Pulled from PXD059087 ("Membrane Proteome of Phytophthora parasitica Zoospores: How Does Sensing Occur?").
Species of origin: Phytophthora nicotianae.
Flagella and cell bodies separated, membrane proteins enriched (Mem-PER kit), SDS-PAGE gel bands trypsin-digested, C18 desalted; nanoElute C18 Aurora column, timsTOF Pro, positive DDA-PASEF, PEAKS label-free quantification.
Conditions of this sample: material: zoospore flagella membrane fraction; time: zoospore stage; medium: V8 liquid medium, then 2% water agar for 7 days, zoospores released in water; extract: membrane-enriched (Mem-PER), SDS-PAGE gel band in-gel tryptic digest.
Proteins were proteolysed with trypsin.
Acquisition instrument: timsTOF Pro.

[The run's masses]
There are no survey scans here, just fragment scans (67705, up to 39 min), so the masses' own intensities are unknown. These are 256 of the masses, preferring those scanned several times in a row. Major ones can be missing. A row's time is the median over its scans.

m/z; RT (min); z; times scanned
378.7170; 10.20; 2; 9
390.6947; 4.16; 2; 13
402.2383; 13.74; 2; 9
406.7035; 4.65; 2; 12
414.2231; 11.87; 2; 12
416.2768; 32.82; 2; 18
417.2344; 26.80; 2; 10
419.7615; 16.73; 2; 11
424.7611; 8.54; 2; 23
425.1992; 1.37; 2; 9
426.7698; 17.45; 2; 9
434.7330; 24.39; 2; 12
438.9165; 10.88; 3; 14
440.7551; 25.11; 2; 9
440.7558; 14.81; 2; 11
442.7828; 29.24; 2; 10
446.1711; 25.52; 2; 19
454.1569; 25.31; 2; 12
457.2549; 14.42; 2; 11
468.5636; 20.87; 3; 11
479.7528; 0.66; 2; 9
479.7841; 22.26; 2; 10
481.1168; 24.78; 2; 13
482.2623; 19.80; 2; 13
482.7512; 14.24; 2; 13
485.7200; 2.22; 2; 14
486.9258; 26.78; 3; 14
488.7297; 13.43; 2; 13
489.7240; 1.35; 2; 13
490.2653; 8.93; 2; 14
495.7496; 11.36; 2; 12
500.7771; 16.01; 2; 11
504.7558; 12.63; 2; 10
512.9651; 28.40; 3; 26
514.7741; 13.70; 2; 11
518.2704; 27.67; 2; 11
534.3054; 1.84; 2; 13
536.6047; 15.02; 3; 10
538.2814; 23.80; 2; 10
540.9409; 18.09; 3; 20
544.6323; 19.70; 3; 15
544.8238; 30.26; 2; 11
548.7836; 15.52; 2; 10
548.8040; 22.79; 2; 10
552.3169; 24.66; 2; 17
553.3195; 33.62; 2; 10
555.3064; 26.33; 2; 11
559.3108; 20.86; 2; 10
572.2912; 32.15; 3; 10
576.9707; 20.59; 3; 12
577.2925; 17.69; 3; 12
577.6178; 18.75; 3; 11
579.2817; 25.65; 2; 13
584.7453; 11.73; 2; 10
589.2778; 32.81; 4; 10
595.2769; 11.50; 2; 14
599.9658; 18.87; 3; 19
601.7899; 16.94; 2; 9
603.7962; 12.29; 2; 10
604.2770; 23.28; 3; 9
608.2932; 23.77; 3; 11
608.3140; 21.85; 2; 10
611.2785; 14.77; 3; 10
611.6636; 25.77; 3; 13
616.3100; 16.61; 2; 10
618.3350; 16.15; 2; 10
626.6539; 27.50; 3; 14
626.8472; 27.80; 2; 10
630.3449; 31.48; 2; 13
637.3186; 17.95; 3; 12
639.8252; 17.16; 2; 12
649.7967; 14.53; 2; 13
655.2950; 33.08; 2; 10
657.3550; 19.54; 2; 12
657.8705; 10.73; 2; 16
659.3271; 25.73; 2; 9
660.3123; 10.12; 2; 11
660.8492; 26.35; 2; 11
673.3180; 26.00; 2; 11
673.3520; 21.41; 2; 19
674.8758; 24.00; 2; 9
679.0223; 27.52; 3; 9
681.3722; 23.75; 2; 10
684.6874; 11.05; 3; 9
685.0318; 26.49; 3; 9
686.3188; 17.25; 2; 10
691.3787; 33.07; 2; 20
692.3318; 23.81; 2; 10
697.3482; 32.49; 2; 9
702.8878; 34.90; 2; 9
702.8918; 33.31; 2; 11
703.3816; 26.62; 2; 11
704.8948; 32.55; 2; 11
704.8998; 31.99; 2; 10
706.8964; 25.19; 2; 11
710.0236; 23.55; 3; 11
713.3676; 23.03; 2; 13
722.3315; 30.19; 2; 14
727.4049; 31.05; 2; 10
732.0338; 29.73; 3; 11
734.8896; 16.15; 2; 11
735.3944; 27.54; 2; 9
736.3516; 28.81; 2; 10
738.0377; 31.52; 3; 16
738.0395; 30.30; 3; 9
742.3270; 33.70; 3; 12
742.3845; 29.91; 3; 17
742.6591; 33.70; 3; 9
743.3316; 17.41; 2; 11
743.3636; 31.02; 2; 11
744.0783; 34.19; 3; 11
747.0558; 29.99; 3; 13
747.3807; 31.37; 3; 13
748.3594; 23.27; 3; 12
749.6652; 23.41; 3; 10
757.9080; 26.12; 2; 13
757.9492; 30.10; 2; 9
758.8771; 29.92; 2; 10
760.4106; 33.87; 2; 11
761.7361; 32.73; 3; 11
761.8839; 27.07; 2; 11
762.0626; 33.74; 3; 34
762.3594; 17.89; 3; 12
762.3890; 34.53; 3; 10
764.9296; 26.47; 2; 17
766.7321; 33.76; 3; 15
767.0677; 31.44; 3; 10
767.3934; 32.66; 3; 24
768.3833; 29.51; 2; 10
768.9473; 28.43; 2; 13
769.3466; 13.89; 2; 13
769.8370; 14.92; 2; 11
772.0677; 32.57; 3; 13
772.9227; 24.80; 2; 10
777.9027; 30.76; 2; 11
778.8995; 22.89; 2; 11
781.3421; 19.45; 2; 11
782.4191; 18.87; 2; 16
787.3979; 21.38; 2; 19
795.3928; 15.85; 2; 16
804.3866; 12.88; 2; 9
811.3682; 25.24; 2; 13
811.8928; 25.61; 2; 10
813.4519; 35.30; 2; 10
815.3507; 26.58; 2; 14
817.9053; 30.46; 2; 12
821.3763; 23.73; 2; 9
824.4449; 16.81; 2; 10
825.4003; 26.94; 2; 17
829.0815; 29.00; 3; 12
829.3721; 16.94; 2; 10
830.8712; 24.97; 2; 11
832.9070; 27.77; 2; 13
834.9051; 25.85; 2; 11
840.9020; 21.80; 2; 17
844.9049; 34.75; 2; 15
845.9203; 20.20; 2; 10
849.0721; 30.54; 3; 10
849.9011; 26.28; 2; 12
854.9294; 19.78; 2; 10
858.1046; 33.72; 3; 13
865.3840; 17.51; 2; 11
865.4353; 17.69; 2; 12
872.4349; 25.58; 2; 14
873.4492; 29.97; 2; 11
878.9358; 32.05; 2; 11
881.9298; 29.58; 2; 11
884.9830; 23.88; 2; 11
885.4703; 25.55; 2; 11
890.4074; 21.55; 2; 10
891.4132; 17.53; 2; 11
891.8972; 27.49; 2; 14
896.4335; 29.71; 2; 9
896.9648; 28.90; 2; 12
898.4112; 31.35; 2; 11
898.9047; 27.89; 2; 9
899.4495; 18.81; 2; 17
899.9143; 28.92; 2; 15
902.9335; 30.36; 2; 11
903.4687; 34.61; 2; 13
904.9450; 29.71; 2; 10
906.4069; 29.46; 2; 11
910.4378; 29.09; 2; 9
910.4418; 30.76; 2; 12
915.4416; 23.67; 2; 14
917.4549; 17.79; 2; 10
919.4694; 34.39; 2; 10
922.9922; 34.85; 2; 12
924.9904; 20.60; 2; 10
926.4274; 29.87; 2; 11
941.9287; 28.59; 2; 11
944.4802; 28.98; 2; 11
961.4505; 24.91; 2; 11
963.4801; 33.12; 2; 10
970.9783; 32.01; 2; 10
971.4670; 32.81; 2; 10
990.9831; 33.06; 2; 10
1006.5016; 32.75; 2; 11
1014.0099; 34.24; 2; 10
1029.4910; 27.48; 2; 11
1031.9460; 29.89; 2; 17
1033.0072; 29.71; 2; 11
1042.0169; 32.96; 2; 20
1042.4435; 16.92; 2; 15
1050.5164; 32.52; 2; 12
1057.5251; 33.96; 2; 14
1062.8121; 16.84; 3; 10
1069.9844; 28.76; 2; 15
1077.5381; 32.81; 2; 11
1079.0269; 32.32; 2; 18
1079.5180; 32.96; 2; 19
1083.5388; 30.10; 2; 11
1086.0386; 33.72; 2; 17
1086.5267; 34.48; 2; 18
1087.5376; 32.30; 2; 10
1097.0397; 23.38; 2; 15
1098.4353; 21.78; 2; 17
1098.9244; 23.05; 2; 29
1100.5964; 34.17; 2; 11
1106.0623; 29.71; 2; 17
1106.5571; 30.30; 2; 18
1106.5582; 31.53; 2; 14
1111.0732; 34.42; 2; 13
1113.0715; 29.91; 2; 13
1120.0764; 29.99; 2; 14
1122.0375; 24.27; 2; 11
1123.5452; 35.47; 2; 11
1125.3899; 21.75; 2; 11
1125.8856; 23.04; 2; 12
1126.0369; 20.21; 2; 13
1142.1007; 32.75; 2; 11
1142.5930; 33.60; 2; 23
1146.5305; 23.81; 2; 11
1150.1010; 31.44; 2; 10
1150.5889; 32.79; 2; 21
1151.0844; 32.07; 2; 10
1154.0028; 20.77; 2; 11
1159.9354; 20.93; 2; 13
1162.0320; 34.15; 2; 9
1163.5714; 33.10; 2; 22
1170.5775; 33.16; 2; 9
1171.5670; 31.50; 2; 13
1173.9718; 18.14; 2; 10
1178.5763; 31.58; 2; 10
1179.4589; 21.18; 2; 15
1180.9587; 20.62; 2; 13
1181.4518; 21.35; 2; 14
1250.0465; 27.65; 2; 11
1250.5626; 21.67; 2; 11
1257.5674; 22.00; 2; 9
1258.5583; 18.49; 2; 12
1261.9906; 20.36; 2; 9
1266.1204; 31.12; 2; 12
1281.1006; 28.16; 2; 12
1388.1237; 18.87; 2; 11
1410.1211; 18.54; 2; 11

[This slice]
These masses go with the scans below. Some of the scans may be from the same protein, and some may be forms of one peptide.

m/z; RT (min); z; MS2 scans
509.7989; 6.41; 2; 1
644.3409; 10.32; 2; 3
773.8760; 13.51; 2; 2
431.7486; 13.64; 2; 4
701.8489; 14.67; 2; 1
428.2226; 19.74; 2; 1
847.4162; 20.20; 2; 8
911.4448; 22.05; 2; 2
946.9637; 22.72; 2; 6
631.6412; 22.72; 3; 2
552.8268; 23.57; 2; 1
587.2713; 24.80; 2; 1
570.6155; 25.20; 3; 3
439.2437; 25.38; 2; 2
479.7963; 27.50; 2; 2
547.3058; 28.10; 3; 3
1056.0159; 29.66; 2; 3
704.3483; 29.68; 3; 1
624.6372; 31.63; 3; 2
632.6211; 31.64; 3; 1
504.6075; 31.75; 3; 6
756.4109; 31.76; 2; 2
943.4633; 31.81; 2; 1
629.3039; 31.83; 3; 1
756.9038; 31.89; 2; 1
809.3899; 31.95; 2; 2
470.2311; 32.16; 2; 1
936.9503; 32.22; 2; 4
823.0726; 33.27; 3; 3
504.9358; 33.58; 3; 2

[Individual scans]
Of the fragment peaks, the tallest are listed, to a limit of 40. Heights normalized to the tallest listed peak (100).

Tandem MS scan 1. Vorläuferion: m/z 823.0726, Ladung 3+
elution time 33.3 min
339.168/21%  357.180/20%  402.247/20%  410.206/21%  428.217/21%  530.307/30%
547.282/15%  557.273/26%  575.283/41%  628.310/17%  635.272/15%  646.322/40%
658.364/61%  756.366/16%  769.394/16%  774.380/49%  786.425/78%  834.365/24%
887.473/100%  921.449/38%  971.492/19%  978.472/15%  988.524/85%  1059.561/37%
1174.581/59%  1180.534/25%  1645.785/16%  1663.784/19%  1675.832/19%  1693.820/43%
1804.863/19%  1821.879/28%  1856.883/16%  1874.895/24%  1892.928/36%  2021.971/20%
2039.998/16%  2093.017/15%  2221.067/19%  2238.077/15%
Plausible peptides:
  EVQAFAQFGSDLDATTQQQLNR - confident, 99%
From: ATP synthase subunit alpha (atp1, A0A222AK68)
Labelled peaks: 402.247 (y3); 530.307 (y4); 658.364 (y5); 786.425 (y6); 887.473 (y7); 988.524 (y8); 1059.561 (y9); 1174.581 (y10); 1693.820 (y15); 1821.879 (y16); 1892.928 (y17); 2039.998 (y18); 357.180 (b3); 428.217 (b4); 575.283 (b5); 646.322 (b6); 774.380 (b7); 921.449 (b8); 978.472 (b9); 1180.534 (b11); 769.394 (y6-17); 971.492 (y8-17); 1804.863 (y16-17); 1874.895 (y17-18); 2021.971 (y18-18); 2093.017 (y19-18); 2221.067 (y20-18); 339.168 (b3-18); 410.206 (b4-18); 557.273 (b5-18); 628.310 (b6-18); 756.366 (b7-18); 1663.784 (b16-18)

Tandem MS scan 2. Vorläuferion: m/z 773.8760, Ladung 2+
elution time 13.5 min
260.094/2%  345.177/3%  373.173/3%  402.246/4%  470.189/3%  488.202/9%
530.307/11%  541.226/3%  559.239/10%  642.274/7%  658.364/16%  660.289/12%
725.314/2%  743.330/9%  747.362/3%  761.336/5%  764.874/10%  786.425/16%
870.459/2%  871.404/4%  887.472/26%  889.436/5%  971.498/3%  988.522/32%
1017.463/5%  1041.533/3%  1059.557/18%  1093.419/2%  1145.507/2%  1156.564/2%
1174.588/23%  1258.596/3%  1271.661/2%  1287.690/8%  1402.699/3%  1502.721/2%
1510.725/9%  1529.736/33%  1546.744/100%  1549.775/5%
Relative to scan 1, this peptide measures about 920.46 Da lighter. Recurring here: scan 1's y3, y4, y5, y6, y7, y8, y9 and y10.
Plausible peptides:
  GSDLDATTQQQLNR - confident, 99%
From: ATP synthase subunit alpha (atp1, A0A222AK68)
Labelled peaks: 402.246 (y3); 530.307 (y4); 658.364 (y5); 786.425 (y6); 887.472 (y7); 988.522 (y8); 1059.557 (y9); 1174.588 (y10); 1402.699 (y12); 373.173 (b4); 488.202 (b5); 559.239 (b6); 660.289 (b7); 761.336 (b8); 1017.463 (b10); 1145.507 (b11); 1258.596 (b12); 971.498 (y8-17); 1156.564 (y10-18); 470.189 (b5-18); 541.226 (b6-18); 642.274 (b7-18); 743.330 (b8-18); 345.177 (a4); 764.874 (precursor-18^2); 1546.744 (precursor)

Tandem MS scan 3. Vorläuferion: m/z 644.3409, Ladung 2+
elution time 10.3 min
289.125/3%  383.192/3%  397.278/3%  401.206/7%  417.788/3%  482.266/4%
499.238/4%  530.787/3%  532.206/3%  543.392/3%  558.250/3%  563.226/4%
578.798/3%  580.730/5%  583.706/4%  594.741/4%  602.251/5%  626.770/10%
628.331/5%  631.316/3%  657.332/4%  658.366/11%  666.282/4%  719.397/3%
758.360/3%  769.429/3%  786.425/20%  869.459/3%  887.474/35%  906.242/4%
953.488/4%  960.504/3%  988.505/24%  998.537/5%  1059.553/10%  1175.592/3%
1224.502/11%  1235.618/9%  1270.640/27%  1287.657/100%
Against scan 2, this peptide measures about 259.07 Da lighter. Recurring here: scan 2's y5, y6, y7, y8 and y9.
Plausible peptides:
  LDATTQQQLNR - confident, 99%
From: ATP synthase subunit alpha (atp1, A0A222AK68)
Labelled peaks: 658.366 (y5); 786.425 (y6); 887.474 (y7); 988.505 (y8); 1059.553 (y9); 401.206 (b4); 758.360 (b7); 869.459 (y7-18); 578.798 (y10-18^2); 383.192 (b4-18)

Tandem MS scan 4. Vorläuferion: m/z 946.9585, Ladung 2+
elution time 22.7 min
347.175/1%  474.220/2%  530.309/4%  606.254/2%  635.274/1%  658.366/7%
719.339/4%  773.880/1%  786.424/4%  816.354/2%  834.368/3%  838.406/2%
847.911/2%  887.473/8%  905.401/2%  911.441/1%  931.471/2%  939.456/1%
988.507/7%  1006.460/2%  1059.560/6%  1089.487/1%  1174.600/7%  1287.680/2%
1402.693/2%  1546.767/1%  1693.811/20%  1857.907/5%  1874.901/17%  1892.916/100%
Compared with scan 2, this peptide measures about 346.16 Da heavier. Shared peaks include scan 2's y4, y5, y6, y7, y8, y9, y10 and y12. Shifted by that mass: scan 2's b4 to 719.339 (b7 here), b5 to 834.368 (b8 here), b6 to 905.401 (b9 here), b7 to 1006.460 (b10 here).
Plausible peptides:
  AQFGSDLDATTQQQLNR - confident, 99%
From: ATP synthase subunit alpha (atp1, A0A222AK68)
Labelled peaks: 530.309 (y4); 658.366 (y5); 786.424 (y6); 887.473 (y7); 988.507 (y8); 1059.560 (y9); 1174.600 (y10); 1287.680 (y11); 1402.693 (y12); 1546.767 (y14); 773.880 (y14^2); 1693.811 (y15); 911.441 (y16^2); 347.175 (b3); 606.254 (b6); 719.339 (b7); 834.368 (b8); 905.401 (b9); 1006.460 (b10); 838.406 (y15-18^2); 816.354 (b8-18); 1089.487 (b11-18); 1892.916 (precursor)

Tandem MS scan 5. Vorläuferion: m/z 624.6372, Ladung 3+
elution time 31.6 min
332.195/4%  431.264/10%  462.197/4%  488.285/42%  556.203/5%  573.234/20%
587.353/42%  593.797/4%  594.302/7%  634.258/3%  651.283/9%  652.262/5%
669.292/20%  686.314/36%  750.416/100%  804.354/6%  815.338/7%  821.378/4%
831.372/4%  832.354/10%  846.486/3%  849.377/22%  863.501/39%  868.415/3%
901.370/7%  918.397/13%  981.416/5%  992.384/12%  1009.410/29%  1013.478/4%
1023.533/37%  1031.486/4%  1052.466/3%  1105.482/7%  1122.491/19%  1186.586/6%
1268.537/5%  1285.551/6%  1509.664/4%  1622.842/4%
Plausible peptides:
  DTNNQLYC[Carbamidomethyl]IYVGVGQK - confident, 99%
From: ATP synthase subunit alpha (atp1, A0A222AK68)
Labelled peaks: 332.195 (y3); 431.264 (y4); 488.285 (y5); 587.353 (y6); 750.416 (y7); 863.501 (y8); 1023.533 (y9); 1186.586 (y10); 593.797 (y10^2); 573.234 (b5); 686.314 (b6); 849.377 (b7); 1009.410 (b8); 1122.491 (b9); 1285.551 (b10); 556.203 (b5-17); 669.292 (b6-17); 831.372 (b7-18); 832.354 (b7-17); 992.384 (b8-17); 1268.537 (b10-17); 821.378 (a7); 981.416 (a8)

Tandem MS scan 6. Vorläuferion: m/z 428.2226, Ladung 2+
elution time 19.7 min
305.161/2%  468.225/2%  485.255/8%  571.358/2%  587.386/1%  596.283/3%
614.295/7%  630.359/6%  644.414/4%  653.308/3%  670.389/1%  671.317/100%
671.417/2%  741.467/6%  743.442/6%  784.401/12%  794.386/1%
Plausible peptides:
  ALGEYFR - confident, 99%
From: ATP synthase subunit alpha (atp1, A0A222AK68)
Labelled peaks: 485.255 (y3); 614.295 (y4); 671.317 (y5); 784.401 (y6); 305.161 (y2-17); 468.225 (y3-17); 596.283 (y4-18); 653.308 (y5-18)

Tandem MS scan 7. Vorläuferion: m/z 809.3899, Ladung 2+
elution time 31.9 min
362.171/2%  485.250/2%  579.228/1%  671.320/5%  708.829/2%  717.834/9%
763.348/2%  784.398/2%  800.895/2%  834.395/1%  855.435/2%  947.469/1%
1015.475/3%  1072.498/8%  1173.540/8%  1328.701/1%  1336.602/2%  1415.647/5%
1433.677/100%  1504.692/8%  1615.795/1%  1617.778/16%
Compared with scan 6, this peptide measures about 762.33 Da heavier. Recurring here: that scan's y3, y5 and y6.
Plausible peptides:
  LAPYTGC[Carbamidomethyl]ALGEYFR - confident, 99%
From: ATP synthase subunit alpha (atp1, A0A222AK68)
Labelled peaks: 485.250 (y3); 671.320 (y5); 784.398 (y6); 855.435 (y7); 1015.475 (y8); 1072.498 (y9); 1173.540 (y10); 1336.602 (y11); 1433.677 (y12); 1504.692 (y13); 763.348 (b7); 834.395 (b8); 947.469 (b9); 1415.647 (y12-18); 708.829 (y12-17^2); 1617.778 (precursor); 362.171 (PYT internal); 579.228 (PYTGC[Carbamidomethyl] internal)

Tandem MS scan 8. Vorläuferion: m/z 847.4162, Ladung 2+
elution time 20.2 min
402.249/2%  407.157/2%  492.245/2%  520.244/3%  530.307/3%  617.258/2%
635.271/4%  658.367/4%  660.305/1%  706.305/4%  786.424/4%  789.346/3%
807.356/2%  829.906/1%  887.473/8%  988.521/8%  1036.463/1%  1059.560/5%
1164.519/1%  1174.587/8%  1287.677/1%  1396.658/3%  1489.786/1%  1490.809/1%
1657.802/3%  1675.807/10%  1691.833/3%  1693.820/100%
Relative to scan 2, the neutral mass is about 147.08 Da heavier. The peaks in common include scan 2's y3, y4, y5, y6, y7, y8, y9 and y10. Moved by the same mass: that scan's b4 to 520.244 (b5 here), b5 to 635.271 (b6 here), b6 to 706.305 (b7 here), b7 to 807.356 (b8 here), b10 to 1164.519 (b11 here).
Plausible peptides:
  FGSDLDATTQQQLNR - confident, 99%
From: ATP synthase subunit alpha (atp1, A0A222AK68)
Labelled peaks: 402.249 (y3); 530.307 (y4); 658.367 (y5); 786.424 (y6); 887.473 (y7); 988.521 (y8); 1059.560 (y9); 1174.587 (y10); 1287.677 (y11); 407.157 (b4); 520.244 (b5); 635.271 (b6); 706.305 (b7); 807.356 (b8); 1036.463 (b10); 1164.519 (b11); 617.258 (b6-18); 789.346 (b8-18); 492.245 (a5); 1693.820 (precursor)

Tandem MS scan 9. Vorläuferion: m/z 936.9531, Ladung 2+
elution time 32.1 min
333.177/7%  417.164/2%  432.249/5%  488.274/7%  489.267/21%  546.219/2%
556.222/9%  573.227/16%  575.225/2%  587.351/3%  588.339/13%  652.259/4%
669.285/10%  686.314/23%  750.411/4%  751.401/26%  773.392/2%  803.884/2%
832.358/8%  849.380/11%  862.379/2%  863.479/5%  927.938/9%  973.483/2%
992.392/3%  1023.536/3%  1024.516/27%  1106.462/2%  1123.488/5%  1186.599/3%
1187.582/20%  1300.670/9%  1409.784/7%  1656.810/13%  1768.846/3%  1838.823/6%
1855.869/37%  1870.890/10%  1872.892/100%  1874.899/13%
Against scan 5, this peptide measures about 1.00 Da heavier. The peaks in common include that scan's b5, b6 and b7. Shifted by that mass: that scan's y7 to 751.401, y9 to 1024.516, y10 to 1187.582.
Plausible peptides:
  DTNNQLYC[Carbamidomethyl]IYVGVGQ[Deamidated]K - fairly confident, 95%
From: ATP synthase subunit alpha (atp1, A0A222AK68)
Labelled peaks: 333.177 (y3); 432.249 (y4); 489.267 (y5); 588.339 (y6); 751.401 (y7); 1024.516 (y9); 1187.582 (y10); 1300.670 (y11); 1656.810 (y14); 573.227 (b5); 686.314 (b6); 849.380 (b7); 669.285 (b6-17); 832.358 (b7-17); 992.392 (b8-17); 927.938 (precursor-18^2); 1872.892 (precursor)

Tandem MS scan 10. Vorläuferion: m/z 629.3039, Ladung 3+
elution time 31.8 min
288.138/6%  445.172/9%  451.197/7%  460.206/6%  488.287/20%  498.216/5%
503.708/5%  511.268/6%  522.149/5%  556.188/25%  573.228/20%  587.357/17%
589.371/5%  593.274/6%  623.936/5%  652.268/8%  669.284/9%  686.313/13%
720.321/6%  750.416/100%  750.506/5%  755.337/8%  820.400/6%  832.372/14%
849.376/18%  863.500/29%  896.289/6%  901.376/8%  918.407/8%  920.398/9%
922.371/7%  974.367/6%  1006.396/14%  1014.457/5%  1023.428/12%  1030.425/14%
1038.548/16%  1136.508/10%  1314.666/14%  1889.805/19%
Plausible peptides:
  DTNNQLYC[Propionamide]IYVGVGQK - tentative, 40%
From: ATP synthase subunit alpha (atp1, A0A222AK68), if the peptide is right
Labelled peaks: 488.287 (y5); 587.357 (y6); 750.416 (y7); 863.500 (y8); 445.172 (b4); 573.228 (b5); 686.313 (b6); 849.376 (b7); 1023.428 (b8); 1136.508 (b9); 669.284 (b6-17); 1006.396 (b8-17); 288.138 (C[Propionamide]I internal)

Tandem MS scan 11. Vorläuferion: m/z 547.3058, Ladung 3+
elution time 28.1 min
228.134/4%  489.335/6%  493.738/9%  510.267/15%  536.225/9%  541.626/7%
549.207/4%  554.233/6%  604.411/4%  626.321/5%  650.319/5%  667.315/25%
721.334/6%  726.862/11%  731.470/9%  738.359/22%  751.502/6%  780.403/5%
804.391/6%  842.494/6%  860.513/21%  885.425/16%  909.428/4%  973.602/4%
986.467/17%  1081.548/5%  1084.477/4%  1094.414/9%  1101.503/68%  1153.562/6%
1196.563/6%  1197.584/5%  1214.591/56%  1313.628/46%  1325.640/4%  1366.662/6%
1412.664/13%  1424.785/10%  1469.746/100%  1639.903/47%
Plausible peptides:
  TNHSNILEEILTKK - fairly confident, 90%
From: ATP synthase subunit alpha (atp1, A0A222AK68)
Labelled peaks: 489.335 (y4); 731.470 (y6); 860.513 (y7); 973.602 (y8); 1424.785 (y12); 554.233 (b5); 667.315 (b6); 780.403 (b7); 909.428 (b8); 842.494 (y7-18); 536.225 (b5-18); 541.626 (precursor-17^3); 1639.903 (precursor)

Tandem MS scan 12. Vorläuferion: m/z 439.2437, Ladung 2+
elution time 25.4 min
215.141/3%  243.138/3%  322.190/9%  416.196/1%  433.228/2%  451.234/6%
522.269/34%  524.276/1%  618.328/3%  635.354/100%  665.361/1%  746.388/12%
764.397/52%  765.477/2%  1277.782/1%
Plausible peptides:
  LELAQ[Deamidated]FR - confident, 99%
From: ATP synthase subunit alpha (atp1, A0A222AK68)
Labelled peaks: 322.190 (y2); 451.234 (y3); 522.269 (y4); 635.354 (y5); 764.397 (y6); 243.138 (b2); 618.328 (y5-17); 746.388 (y6-18); 215.141 (a2)

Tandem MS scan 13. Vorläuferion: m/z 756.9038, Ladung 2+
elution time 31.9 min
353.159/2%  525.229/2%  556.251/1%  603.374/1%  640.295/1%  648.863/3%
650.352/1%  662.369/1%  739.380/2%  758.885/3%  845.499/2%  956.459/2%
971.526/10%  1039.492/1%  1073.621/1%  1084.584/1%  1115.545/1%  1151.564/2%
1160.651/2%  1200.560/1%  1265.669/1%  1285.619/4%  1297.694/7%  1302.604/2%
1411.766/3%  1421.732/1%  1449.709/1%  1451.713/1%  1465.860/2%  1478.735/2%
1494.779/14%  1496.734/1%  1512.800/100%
Plausible peptides:
  TNHSN[Deamidated]ILEEILTK - fairly confident, 85%
From: ATP synthase subunit alpha (atp1, A0A222AK68)
Labelled peaks: 603.374 (y5); 845.499 (y7); 1073.621 (y9); 1160.651 (y10); 1297.694 (y11); 1411.766 (y12); 353.159 (b3); 1039.492 (b9); 1265.669 (b11); 1512.800 (precursor)

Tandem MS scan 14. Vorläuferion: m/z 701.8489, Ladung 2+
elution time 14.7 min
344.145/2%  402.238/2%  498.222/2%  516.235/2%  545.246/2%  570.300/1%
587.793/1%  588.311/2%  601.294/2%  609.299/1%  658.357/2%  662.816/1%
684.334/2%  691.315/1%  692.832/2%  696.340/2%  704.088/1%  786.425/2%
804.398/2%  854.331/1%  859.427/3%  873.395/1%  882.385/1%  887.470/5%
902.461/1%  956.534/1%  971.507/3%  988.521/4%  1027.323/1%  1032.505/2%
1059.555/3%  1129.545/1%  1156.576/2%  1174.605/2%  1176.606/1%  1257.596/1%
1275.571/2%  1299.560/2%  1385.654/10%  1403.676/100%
Compared with scan 3, this peptide measures about 115.02 Da heavier. Recurring here: that scan's y5, y6, y7, y8 and y9. Shifted by that mass: that scan's b4 to 516.235 (b5 here), b7 to 873.395 (b8 here).
Plausible peptides:
  DLDATTQQQLNR - confident, 99%
From: ATP synthase subunit alpha (atp1, A0A222AK68)
Labelled peaks: 402.238 (y3); 658.357 (y5); 786.425 (y6); 887.470 (y7); 988.521 (y8); 1059.555 (y9); 587.793 (y10^2); 344.145 (b3); 516.235 (b5); 873.395 (b8); 971.507 (y8-17); 1156.576 (y10-18); 498.222 (b5-18); 692.832 (precursor-18^2)

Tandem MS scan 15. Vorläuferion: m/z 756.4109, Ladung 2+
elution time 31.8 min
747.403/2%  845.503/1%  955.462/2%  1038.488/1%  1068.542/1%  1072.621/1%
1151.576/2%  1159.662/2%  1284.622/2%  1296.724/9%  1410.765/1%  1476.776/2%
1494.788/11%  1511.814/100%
Against scan 13, the neutral mass is about 0.99 Da lighter. Recurring here: that scan's y7. Moved by the same mass: that scan's b9 to 1038.488, y9 to 1072.621, y10 to 1159.662, y11 to 1296.724, y12 to 1410.765.
Plausible peptides:
  TNHSNILEEILTK - fairly confident, 90%
From: ATP synthase subunit alpha (atp1, A0A222AK68)
Labelled peaks: 845.503 (y7); 1072.621 (y9); 1159.662 (y10); 1296.724 (y11); 1410.765 (y12); 1038.488 (b9); 1151.576 (b10); 747.403 (precursor-18^2); 1511.814 (precursor)

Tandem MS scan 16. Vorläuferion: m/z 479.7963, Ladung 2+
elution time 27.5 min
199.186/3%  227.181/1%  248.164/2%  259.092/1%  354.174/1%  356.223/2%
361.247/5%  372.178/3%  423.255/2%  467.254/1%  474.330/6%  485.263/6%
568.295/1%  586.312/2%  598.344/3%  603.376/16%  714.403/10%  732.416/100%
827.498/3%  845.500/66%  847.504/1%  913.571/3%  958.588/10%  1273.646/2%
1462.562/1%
Against scan 15, this peptide measures about 553.23 Da lighter. Recurring here: that scan's y7. Moved by the same mass: that scan's b9 to 485.263 (b4 here), b10 to 598.344 (b5 here).
Plausible peptides:
  ILEEILTK - confident, 99%
From: ATP synthase subunit alpha (atp1, A0A222AK68)
Labelled peaks: 248.164 (y2); 361.247 (y3); 474.330 (y4); 603.376 (y5); 732.416 (y6); 845.500 (y7); 423.255 (y7^2); 227.181 (b2); 356.223 (b3); 485.263 (b4); 598.344 (b5); 714.403 (y6-18); 827.498 (y7-18); 467.254 (b4-18); 958.588 (precursor); 259.092 (EE internal); 372.178 (LEE internal)

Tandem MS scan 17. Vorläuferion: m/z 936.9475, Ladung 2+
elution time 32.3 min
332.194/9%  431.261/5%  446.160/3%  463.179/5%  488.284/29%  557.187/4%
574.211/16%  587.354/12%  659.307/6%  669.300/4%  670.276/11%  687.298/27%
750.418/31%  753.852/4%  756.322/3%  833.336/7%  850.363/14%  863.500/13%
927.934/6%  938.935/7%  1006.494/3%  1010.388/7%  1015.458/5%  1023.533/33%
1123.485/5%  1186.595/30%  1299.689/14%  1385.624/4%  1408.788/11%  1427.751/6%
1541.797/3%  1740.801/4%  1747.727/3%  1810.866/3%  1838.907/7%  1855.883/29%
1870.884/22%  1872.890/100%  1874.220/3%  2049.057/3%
Relative to scan 5, the neutral mass is about 0.99 Da heavier. The peaks in common include that scan's y3, y4, y5, y6, y7, y8, y9 and y10. Shifted by that mass: that scan's b5 to 574.211, b6 to 687.298, b7 to 850.363, b8 to 1010.388, b9 to 1123.485.
Plausible peptides:
  DTN[Deamidated]NQLYC[Carbamidomethyl]IYVGVGQK - leaning, 80%
  DTNN[Deamidated]QLYC[Carbamidomethyl]IYVGVGQK - doubtful, 15%
From: ATP synthase subunit alpha (atp1, A0A222AK68)
Labelled peaks under the best match: 332.194 (y3); 431.261 (y4); 488.284 (y5); 587.354 (y6); 750.418 (y7); 863.500 (y8); 1023.533 (y9); 1186.595 (y10); 1299.689 (y11); 1427.751 (y12); 1541.797 (y13); 446.160 (b4); 574.211 (b5); 687.298 (b6); 850.363 (b7); 1010.388 (b8); 1123.485 (b9); 1385.624 (b11); 1006.494 (y9-17); 1740.801 (y15-17); 557.187 (b5-17); 670.276 (b6-17); 833.336 (b7-17); 659.307 (a6); 927.934 (precursor-18^2); 1872.890 (precursor)

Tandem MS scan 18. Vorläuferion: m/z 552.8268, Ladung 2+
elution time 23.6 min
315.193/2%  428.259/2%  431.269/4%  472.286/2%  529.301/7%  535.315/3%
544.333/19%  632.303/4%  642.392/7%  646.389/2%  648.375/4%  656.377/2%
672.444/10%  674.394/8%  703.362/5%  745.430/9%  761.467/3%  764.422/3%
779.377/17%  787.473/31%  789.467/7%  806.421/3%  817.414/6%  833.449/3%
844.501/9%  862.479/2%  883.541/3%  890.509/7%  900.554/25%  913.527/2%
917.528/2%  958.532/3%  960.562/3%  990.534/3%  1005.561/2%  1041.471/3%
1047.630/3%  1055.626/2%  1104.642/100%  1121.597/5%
Plausible peptides:
  GFLDKIAVNK - confident, 99%
From: ATP synthase subunit alpha (atp1, A0A222AK68)
Labelled peaks: 431.269 (y4); 672.444 (y6); 787.473 (y7); 900.554 (y8); 1047.630 (y9); 674.394 (b6); 745.430 (b7); 844.501 (b8); 958.532 (b9); 883.541 (y8-17); 656.377 (b6-18)

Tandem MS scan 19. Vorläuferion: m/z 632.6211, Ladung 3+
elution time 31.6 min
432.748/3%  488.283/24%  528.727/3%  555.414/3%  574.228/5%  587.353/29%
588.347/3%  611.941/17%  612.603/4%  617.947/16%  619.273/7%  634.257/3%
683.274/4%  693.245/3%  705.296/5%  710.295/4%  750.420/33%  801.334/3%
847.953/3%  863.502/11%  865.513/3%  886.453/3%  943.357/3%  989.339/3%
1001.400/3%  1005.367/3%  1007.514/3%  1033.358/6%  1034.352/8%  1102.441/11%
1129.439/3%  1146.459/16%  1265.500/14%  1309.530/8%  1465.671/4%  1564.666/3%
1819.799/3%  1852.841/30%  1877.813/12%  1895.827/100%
Plausible peptides:
  DTNNQLYC[Carbamidomethyl]IYVGVGQK with an aluminium ion in place of three protons (+23.958 Da) (unlocalised) - tentative, 40%
From: ATP synthase subunit alpha (atp1, A0A222AK68), if the peptide is right
Labelled peaks: 488.283 (y5); 587.353 (y6); 750.420 (y7); 863.502 (y8); 1033.358 (b8); 1146.459 (b9); 1309.530 (b10); 1564.666 (b13); 693.245 (b6-17); 1129.439 (b9-17); 1005.367 (a8)

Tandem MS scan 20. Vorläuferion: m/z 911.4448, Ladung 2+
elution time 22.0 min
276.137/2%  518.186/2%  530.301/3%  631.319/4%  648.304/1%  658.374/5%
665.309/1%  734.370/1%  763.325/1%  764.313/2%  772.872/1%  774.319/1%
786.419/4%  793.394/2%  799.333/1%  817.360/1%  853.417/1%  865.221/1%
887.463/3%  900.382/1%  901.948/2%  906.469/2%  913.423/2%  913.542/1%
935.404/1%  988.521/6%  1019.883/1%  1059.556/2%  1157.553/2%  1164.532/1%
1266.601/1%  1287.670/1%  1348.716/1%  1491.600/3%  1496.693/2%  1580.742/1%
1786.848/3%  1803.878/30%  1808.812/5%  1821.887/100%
Against scan 4, the neutral mass is about 71.03 Da lighter. Recurring here: scan 4's y4, y5, y6, y7, y8, y9 and y11. Shifted by that mass: scan 4's b7 to 648.304 (b6 here), b8 to 763.325 (b7 here).
Plausible peptides:
  QFGSDLDATTQQQLNR - confident, 99%
From: ATP synthase subunit alpha (atp1, A0A222AK68)
Labelled peaks: 530.301 (y4); 658.374 (y5); 786.419 (y6); 887.463 (y7); 988.521 (y8); 1059.556 (y9); 1287.670 (y11); 276.137 (b2); 648.304 (b6); 763.325 (b7); 935.404 (b9); 1164.532 (b11); 1157.553 (y10-17); 518.186 (b5-17); 1821.887 (precursor)

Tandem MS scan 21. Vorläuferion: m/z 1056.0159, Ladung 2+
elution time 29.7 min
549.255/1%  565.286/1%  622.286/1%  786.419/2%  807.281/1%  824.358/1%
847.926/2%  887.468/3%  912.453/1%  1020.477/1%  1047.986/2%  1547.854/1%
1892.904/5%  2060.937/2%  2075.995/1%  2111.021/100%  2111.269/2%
Compared with scan 4, this peptide measures about 218.11 Da heavier. Shared peaks include that scan's y6 and y7. Moved by the same mass, divided by the ion's charge: that scan's b3 to 565.286 (b5 here), b6 to 824.358 (b8 here), y16^2 to 1020.477 (y18^2 here).
Plausible peptides:
  AFAQFGSDLDATTQQQLNR - fairly confident, 90%
From: ATP synthase subunit alpha (atp1, A0A222AK68)
Labelled peaks: 786.419 (y6); 887.468 (y7); 1892.904 (y17); 1020.477 (y18^2); 565.286 (b5); 622.286 (b6); 824.358 (b8); 2111.021 (precursor)

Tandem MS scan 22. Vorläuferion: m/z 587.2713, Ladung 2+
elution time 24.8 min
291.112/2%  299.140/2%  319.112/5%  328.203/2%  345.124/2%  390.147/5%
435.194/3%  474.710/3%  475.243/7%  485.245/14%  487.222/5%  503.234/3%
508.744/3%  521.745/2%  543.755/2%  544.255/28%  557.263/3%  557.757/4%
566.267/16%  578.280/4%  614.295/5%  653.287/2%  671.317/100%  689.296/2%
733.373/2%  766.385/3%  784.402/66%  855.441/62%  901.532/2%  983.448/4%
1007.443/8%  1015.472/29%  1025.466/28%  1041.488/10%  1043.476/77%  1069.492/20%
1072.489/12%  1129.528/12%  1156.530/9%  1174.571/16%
Against scan 6, this peptide measures about 318.10 Da heavier. Shared peaks include scan 6's y4, y5 and y6.
Plausible peptides:
  TGC[Carbamidomethyl]ALGEYFR - confident, 99%
From: ATP synthase subunit alpha (atp1, A0A222AK68)
Labelled peaks: 614.295 (y4); 671.317 (y5); 784.402 (y6); 855.441 (y7); 1015.472 (y8); 1072.489 (y9); 319.112 (b3); 390.147 (b4); 503.234 (b5); 689.296 (b7); 766.385 (y6-18); 291.112 (a3)

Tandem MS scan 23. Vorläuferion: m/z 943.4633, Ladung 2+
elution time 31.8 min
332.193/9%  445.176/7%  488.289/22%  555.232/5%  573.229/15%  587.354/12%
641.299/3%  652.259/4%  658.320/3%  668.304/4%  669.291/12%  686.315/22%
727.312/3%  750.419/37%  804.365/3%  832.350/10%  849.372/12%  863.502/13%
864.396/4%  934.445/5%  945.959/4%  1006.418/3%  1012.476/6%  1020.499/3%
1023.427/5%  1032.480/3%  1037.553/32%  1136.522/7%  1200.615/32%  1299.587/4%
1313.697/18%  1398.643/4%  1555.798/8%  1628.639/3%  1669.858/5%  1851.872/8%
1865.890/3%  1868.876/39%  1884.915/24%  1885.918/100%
Relative to scan 5, the neutral mass is about 14.02 Da heavier. Recurring here: scan 5's b5, b6, b7, y3, y5, y6, y7 and y8. Shifted by that mass: scan 5's b8 to 1023.427, b9 to 1136.522, b10 to 1299.587, y9 to 1037.553, y10 to 1200.615.
Plausible peptides:
  DTNNQLYC[Propionamide]IYVGVGQK - fairly confident, 90%
From: ATP synthase subunit alpha (atp1, A0A222AK68)
Labelled peaks: 332.193 (y3); 488.289 (y5); 587.354 (y6); 750.419 (y7); 863.502 (y8); 1037.553 (y9); 1200.615 (y10); 1313.697 (y11); 1555.798 (y13); 1669.858 (y14); 445.176 (b4); 573.229 (b5); 686.315 (b6); 849.372 (b7); 1023.427 (b8); 1136.522 (b9); 1299.587 (b10); 1398.643 (b11); 668.304 (b6-18); 669.291 (b6-17); 832.350 (b7-17); 658.320 (a6); 1885.918 (precursor)

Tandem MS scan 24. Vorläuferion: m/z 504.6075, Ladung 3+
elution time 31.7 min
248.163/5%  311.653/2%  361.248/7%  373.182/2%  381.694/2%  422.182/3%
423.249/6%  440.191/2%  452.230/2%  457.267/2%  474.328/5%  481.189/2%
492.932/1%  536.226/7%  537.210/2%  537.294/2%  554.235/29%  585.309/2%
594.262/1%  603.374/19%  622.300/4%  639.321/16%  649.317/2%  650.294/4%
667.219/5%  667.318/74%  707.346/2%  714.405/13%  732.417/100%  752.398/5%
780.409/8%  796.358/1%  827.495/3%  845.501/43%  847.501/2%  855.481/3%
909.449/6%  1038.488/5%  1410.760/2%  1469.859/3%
The same neutral mass as scan 15, at another charge and at about the same time. Recurring here: scan 15's b9, y7 and y12.
Plausible peptides:
  TNHSNILEEILTK - confident, 99%
From: ATP synthase subunit alpha (atp1, A0A222AK68)
Labelled peaks: 248.163 (y2); 361.248 (y3); 474.328 (y4); 603.374 (y5); 732.417 (y6); 845.501 (y7); 423.249 (y7^2); 1410.760 (y12); 440.191 (b4); 554.235 (b5); 667.318 (b6); 780.409 (b7); 909.449 (b8); 1038.488 (b9); 714.405 (y6-18); 827.495 (y7-18); 422.182 (b4-18); 536.226 (b5-18); 537.210 (b5-17); 649.317 (b6-18); 650.294 (b6-17); 381.694 (b7-18^2); 639.321 (a6); 452.230 (HSNI internal); 457.267 (EILT internal)

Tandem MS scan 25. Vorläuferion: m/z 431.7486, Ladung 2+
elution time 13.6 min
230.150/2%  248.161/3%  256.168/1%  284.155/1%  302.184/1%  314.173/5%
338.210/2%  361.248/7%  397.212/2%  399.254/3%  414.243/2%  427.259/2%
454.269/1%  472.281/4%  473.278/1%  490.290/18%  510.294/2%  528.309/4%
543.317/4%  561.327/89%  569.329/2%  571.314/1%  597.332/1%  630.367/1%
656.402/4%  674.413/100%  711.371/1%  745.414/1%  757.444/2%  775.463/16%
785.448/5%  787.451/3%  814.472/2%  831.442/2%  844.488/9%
Plausible peptides:
  STIAELTK - confident, 99%
From: ATP synthase subunit alpha (atp1, A0A222AK68)
Labelled peaks: 248.161 (y2); 361.248 (y3); 490.290 (y4); 561.327 (y5); 674.413 (y6); 775.463 (y7); 230.150 (y2-18); 472.281 (y4-18); 543.317 (y5-18); 656.402 (y6-18); 757.444 (y7-18); 597.332 (b6-18); 314.173 (IAE internal); 427.259 (IAEL internal)

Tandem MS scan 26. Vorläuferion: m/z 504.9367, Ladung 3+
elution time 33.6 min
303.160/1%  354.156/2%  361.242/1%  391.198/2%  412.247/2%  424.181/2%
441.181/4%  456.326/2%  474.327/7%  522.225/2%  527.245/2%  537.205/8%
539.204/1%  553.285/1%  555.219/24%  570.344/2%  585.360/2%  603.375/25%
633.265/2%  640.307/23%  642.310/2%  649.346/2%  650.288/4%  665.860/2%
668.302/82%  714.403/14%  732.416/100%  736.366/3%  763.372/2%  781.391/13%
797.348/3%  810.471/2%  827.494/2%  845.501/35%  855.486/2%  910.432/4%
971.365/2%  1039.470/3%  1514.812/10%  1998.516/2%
Same neutral mass as scan 13, at another charge, but 2 min later. A modification may sit on another residue here, which would move the fragments between the two sites. Recurring here: that scan's b9, y5 and y7.
Plausible peptides:
  TN[Deamidated]HSNILEEILTK - tentative, 55%
  TNHSN[Deamidated]ILEEILTK - doubtful, 35%
From: ATP synthase subunit alpha (atp1, A0A222AK68)
Labelled peaks under the best match: 361.242 (y3); 474.327 (y4); 603.375 (y5); 732.416 (y6); 845.501 (y7); 555.219 (b5); 668.302 (b6); 781.391 (b7); 391.198 (b7^2); 910.432 (b8); 1039.470 (b9); 456.326 (y4-18); 585.360 (y5-18); 714.403 (y6-18); 827.494 (y7-18); 537.205 (b5-18); 650.288 (b6-18); 763.372 (b7-18); 640.307 (a6)

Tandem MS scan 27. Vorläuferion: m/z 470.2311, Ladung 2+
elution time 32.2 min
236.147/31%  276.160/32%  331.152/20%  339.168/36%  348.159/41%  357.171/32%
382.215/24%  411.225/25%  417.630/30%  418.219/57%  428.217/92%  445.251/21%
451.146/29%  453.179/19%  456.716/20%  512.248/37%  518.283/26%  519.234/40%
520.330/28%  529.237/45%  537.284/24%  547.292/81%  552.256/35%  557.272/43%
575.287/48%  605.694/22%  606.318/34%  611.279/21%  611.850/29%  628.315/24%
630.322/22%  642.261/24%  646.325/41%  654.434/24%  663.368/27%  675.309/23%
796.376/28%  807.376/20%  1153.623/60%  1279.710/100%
Compared with scan 1, this peptide measures about 1527.75 Da lighter. Shared peaks include that scan's b4, b5 and b6.
Plausible peptides:
  EVQAFAQF - confident, 98%
From: ATP synthase subunit alpha (atp1, A0A222AK68)
Labelled peaks: 428.217 (b4); 575.287 (b5); 646.325 (b6); 348.159 (y3-17); 339.168 (b3-18); 557.272 (b5-18); 628.315 (b6-18); 547.292 (a5)

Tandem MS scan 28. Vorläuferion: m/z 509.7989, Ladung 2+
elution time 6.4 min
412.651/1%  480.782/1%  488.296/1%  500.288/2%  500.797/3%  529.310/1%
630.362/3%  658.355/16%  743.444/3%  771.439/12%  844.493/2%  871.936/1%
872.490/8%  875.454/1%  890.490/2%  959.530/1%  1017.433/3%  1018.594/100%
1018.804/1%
Plausible peptides:
  RSTIAELTK - confident, 98%
From: ATP synthase subunit alpha (atp1, A0A222AK68)
Labelled peaks: 529.310 (b5); 658.355 (b6); 771.439 (b7); 872.490 (b8); 844.493 (y8-18); 743.444 (a7); 500.797 (precursor-18^2); 1018.594 (precursor)

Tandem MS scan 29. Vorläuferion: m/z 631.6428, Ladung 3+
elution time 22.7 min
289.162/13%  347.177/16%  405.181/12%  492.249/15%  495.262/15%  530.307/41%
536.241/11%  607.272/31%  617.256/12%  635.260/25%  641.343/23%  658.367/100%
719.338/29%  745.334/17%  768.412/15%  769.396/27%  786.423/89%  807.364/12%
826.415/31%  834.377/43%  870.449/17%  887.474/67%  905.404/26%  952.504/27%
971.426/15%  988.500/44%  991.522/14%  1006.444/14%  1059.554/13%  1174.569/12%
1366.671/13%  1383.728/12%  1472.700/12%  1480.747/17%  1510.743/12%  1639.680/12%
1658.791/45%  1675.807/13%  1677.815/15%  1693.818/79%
The same neutral mass as scan 4, in a different charge state and at about the same time. Shared peaks include that scan's b9, b10, y4, y5, y6, y7, y9 and y15.
Plausible peptides:
  AQFGSDLDATTQQQLNR - confident, 99%
From: ATP synthase subunit alpha (atp1, A0A222AK68)
Labelled peaks: 289.162 (y2); 530.307 (y4); 658.367 (y5); 786.423 (y6); 887.474 (y7); 1059.554 (y9); 1174.569 (y10); 1693.818 (y15); 347.177 (b3); 719.338 (b7); 834.377 (b8); 905.404 (b9); 1006.444 (b10); 641.343 (y5-17); 769.396 (y6-17); 870.449 (y7-17); 1472.700 (y13-17); 1675.807 (y15-18)

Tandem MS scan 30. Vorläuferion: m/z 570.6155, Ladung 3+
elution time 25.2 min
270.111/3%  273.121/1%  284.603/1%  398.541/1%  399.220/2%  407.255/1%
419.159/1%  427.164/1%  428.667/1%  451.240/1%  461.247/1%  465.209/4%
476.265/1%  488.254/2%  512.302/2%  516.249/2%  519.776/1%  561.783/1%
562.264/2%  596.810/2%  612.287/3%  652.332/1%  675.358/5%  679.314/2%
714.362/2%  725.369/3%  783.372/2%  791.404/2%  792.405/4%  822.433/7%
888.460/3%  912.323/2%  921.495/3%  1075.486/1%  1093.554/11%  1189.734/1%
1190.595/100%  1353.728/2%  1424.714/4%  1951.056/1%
Plausible peptides:
  REAYPGDVFYLHSR - confident, 99%
From: ATP synthase subunit alpha (atp1, A0A222AK68)
Labelled peaks: 512.302 (y4); 675.358 (y5); 822.433 (y6); 921.495 (y7); 461.247 (y7^2); 1093.554 (y9); 1190.595 (y10); 1424.714 (y12); 270.111 (PGD internal); 516.249 (PGDVF internal); 679.314 (PGDVFY internal)

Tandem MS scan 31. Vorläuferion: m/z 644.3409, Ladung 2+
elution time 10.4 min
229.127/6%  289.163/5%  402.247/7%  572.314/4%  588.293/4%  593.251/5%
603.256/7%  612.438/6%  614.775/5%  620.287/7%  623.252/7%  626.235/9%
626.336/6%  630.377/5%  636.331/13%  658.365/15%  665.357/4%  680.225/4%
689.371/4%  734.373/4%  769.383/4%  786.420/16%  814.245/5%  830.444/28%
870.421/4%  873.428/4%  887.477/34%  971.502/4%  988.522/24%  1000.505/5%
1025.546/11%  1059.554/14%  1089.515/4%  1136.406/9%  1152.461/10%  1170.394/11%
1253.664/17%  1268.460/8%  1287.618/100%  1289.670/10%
Same precursor as scan 3 and at about the same time. Recurring here: that scan's y5, y6, y7, y8 and y9.
Plausible peptides:
  LDATTQQQLNR - confident, 99%
From: ATP synthase subunit alpha (atp1, A0A222AK68)
Labelled peaks: 289.163 (y2); 402.247 (y3); 658.365 (y5); 786.420 (y6); 887.477 (y7); 988.522 (y8); 1059.554 (y9); 971.502 (y8-17)

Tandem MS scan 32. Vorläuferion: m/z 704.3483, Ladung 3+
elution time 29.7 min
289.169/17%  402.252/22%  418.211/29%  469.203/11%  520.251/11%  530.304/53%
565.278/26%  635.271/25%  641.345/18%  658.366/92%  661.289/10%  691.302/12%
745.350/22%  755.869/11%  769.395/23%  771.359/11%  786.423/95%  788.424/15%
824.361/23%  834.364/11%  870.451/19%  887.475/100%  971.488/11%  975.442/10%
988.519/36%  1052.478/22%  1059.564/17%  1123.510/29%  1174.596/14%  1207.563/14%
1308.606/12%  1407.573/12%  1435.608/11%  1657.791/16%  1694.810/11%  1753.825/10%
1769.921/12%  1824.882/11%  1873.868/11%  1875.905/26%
Same neutral mass as scan 21, at another charge and at about the same time. The peaks in common include scan 21's b5, b8, y6 and y7.
Plausible peptides:
  AFAQFGSDLDATTQQQLNR - confident, 99%
From: ATP synthase subunit alpha (atp1, A0A222AK68)
Labelled peaks: 402.252 (y3); 530.304 (y4); 658.366 (y5); 786.423 (y6); 887.475 (y7); 988.519 (y8); 1059.564 (y9); 1174.596 (y10); 418.211 (b4); 565.278 (b5); 824.361 (b8); 1052.478 (b10); 1123.510 (b11); 641.345 (y5-17); 769.395 (y6-17); 870.451 (y7-17); 971.488 (y8-17); 1875.905 (y17-17)

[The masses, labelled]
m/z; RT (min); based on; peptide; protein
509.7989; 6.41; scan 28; RSTIAELTK; atp1
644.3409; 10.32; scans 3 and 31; LDATTQQQLNR; atp1
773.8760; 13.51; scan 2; GSDLDATTQQQLNR; atp1
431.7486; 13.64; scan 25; STIAELTK; atp1
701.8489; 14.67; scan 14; DLDATTQQQLNR; atp1
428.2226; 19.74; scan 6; ALGEYFR; atp1
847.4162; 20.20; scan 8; FGSDLDATTQQQLNR; atp1
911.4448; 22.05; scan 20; QFGSDLDATTQQQLNR; atp1
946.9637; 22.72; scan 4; AQFGSDLDATTQQQLNR; atp1
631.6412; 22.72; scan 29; AQFGSDLDATTQQQLNR; atp1
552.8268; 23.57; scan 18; GFLDKIAVNK; atp1
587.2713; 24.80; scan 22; TGC[Carbamidomethyl]ALGEYFR; atp1
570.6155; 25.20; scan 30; REAYPGDVFYLHSR; atp1
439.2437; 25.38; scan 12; LELAQ[Deamidated]FR; atp1
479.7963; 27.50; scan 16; ILEEILTK; atp1
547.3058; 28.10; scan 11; TNHSNILEEILTKK; atp1
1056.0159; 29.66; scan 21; AFAQFGSDLDATTQQQLNR; atp1
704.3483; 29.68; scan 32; AFAQFGSDLDATTQQQLNR; atp1
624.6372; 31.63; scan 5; DTNNQLYC[Carbamidomethyl]IYVGVGQK; atp1
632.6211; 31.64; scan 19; DTNNQLYC[Carbamidomethyl]IYVGVGQK plus an aluminium ion in place of three protons (+23.958 Da), site not determined (only a guess); atp1, if the peptide is right
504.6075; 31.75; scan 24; TNHSNILEEILTK; atp1
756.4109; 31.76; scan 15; TNHSNILEEILTK; atp1
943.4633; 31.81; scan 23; DTNNQLYC[Propionamide]IYVGVGQK; atp1
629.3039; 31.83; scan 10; DTNNQLYC[Propionamide]IYVGVGQK (only a guess); atp1, if the peptide is right
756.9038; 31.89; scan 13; TNHSN[Deamidated]ILEEILTK; atp1
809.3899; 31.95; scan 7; LAPYTGC[Carbamidomethyl]ALGEYFR; atp1
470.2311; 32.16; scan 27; EVQAFAQF; atp1
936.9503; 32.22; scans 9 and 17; DTNNQLYC[Carbamidomethyl]IYVGVGQ[Deamidated]K; atp1
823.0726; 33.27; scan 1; EVQAFAQFGSDLDATTQQQLNR; atp1
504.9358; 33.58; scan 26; TN[Deamidated]HSNILEEILTK (site uncertain); atp1

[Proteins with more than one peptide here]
- Scans 1, 2, 3, 4, 5, 6, 7, 8, 9, 11, 12, 13, 14, 15, 16, 17, 18, 20, 21, 22, 23, 24, 25, 26, 27, 28, 29, 30, 31 and 32: 21 peptides of ATP synthase subunit alpha (atp1, A0A222AK68). These scans cover residues 192-216, 243-256, 289-302, 390-418, 449-458 and 472-485 of its 509 residues. Scans 10 and 19 may belong here too.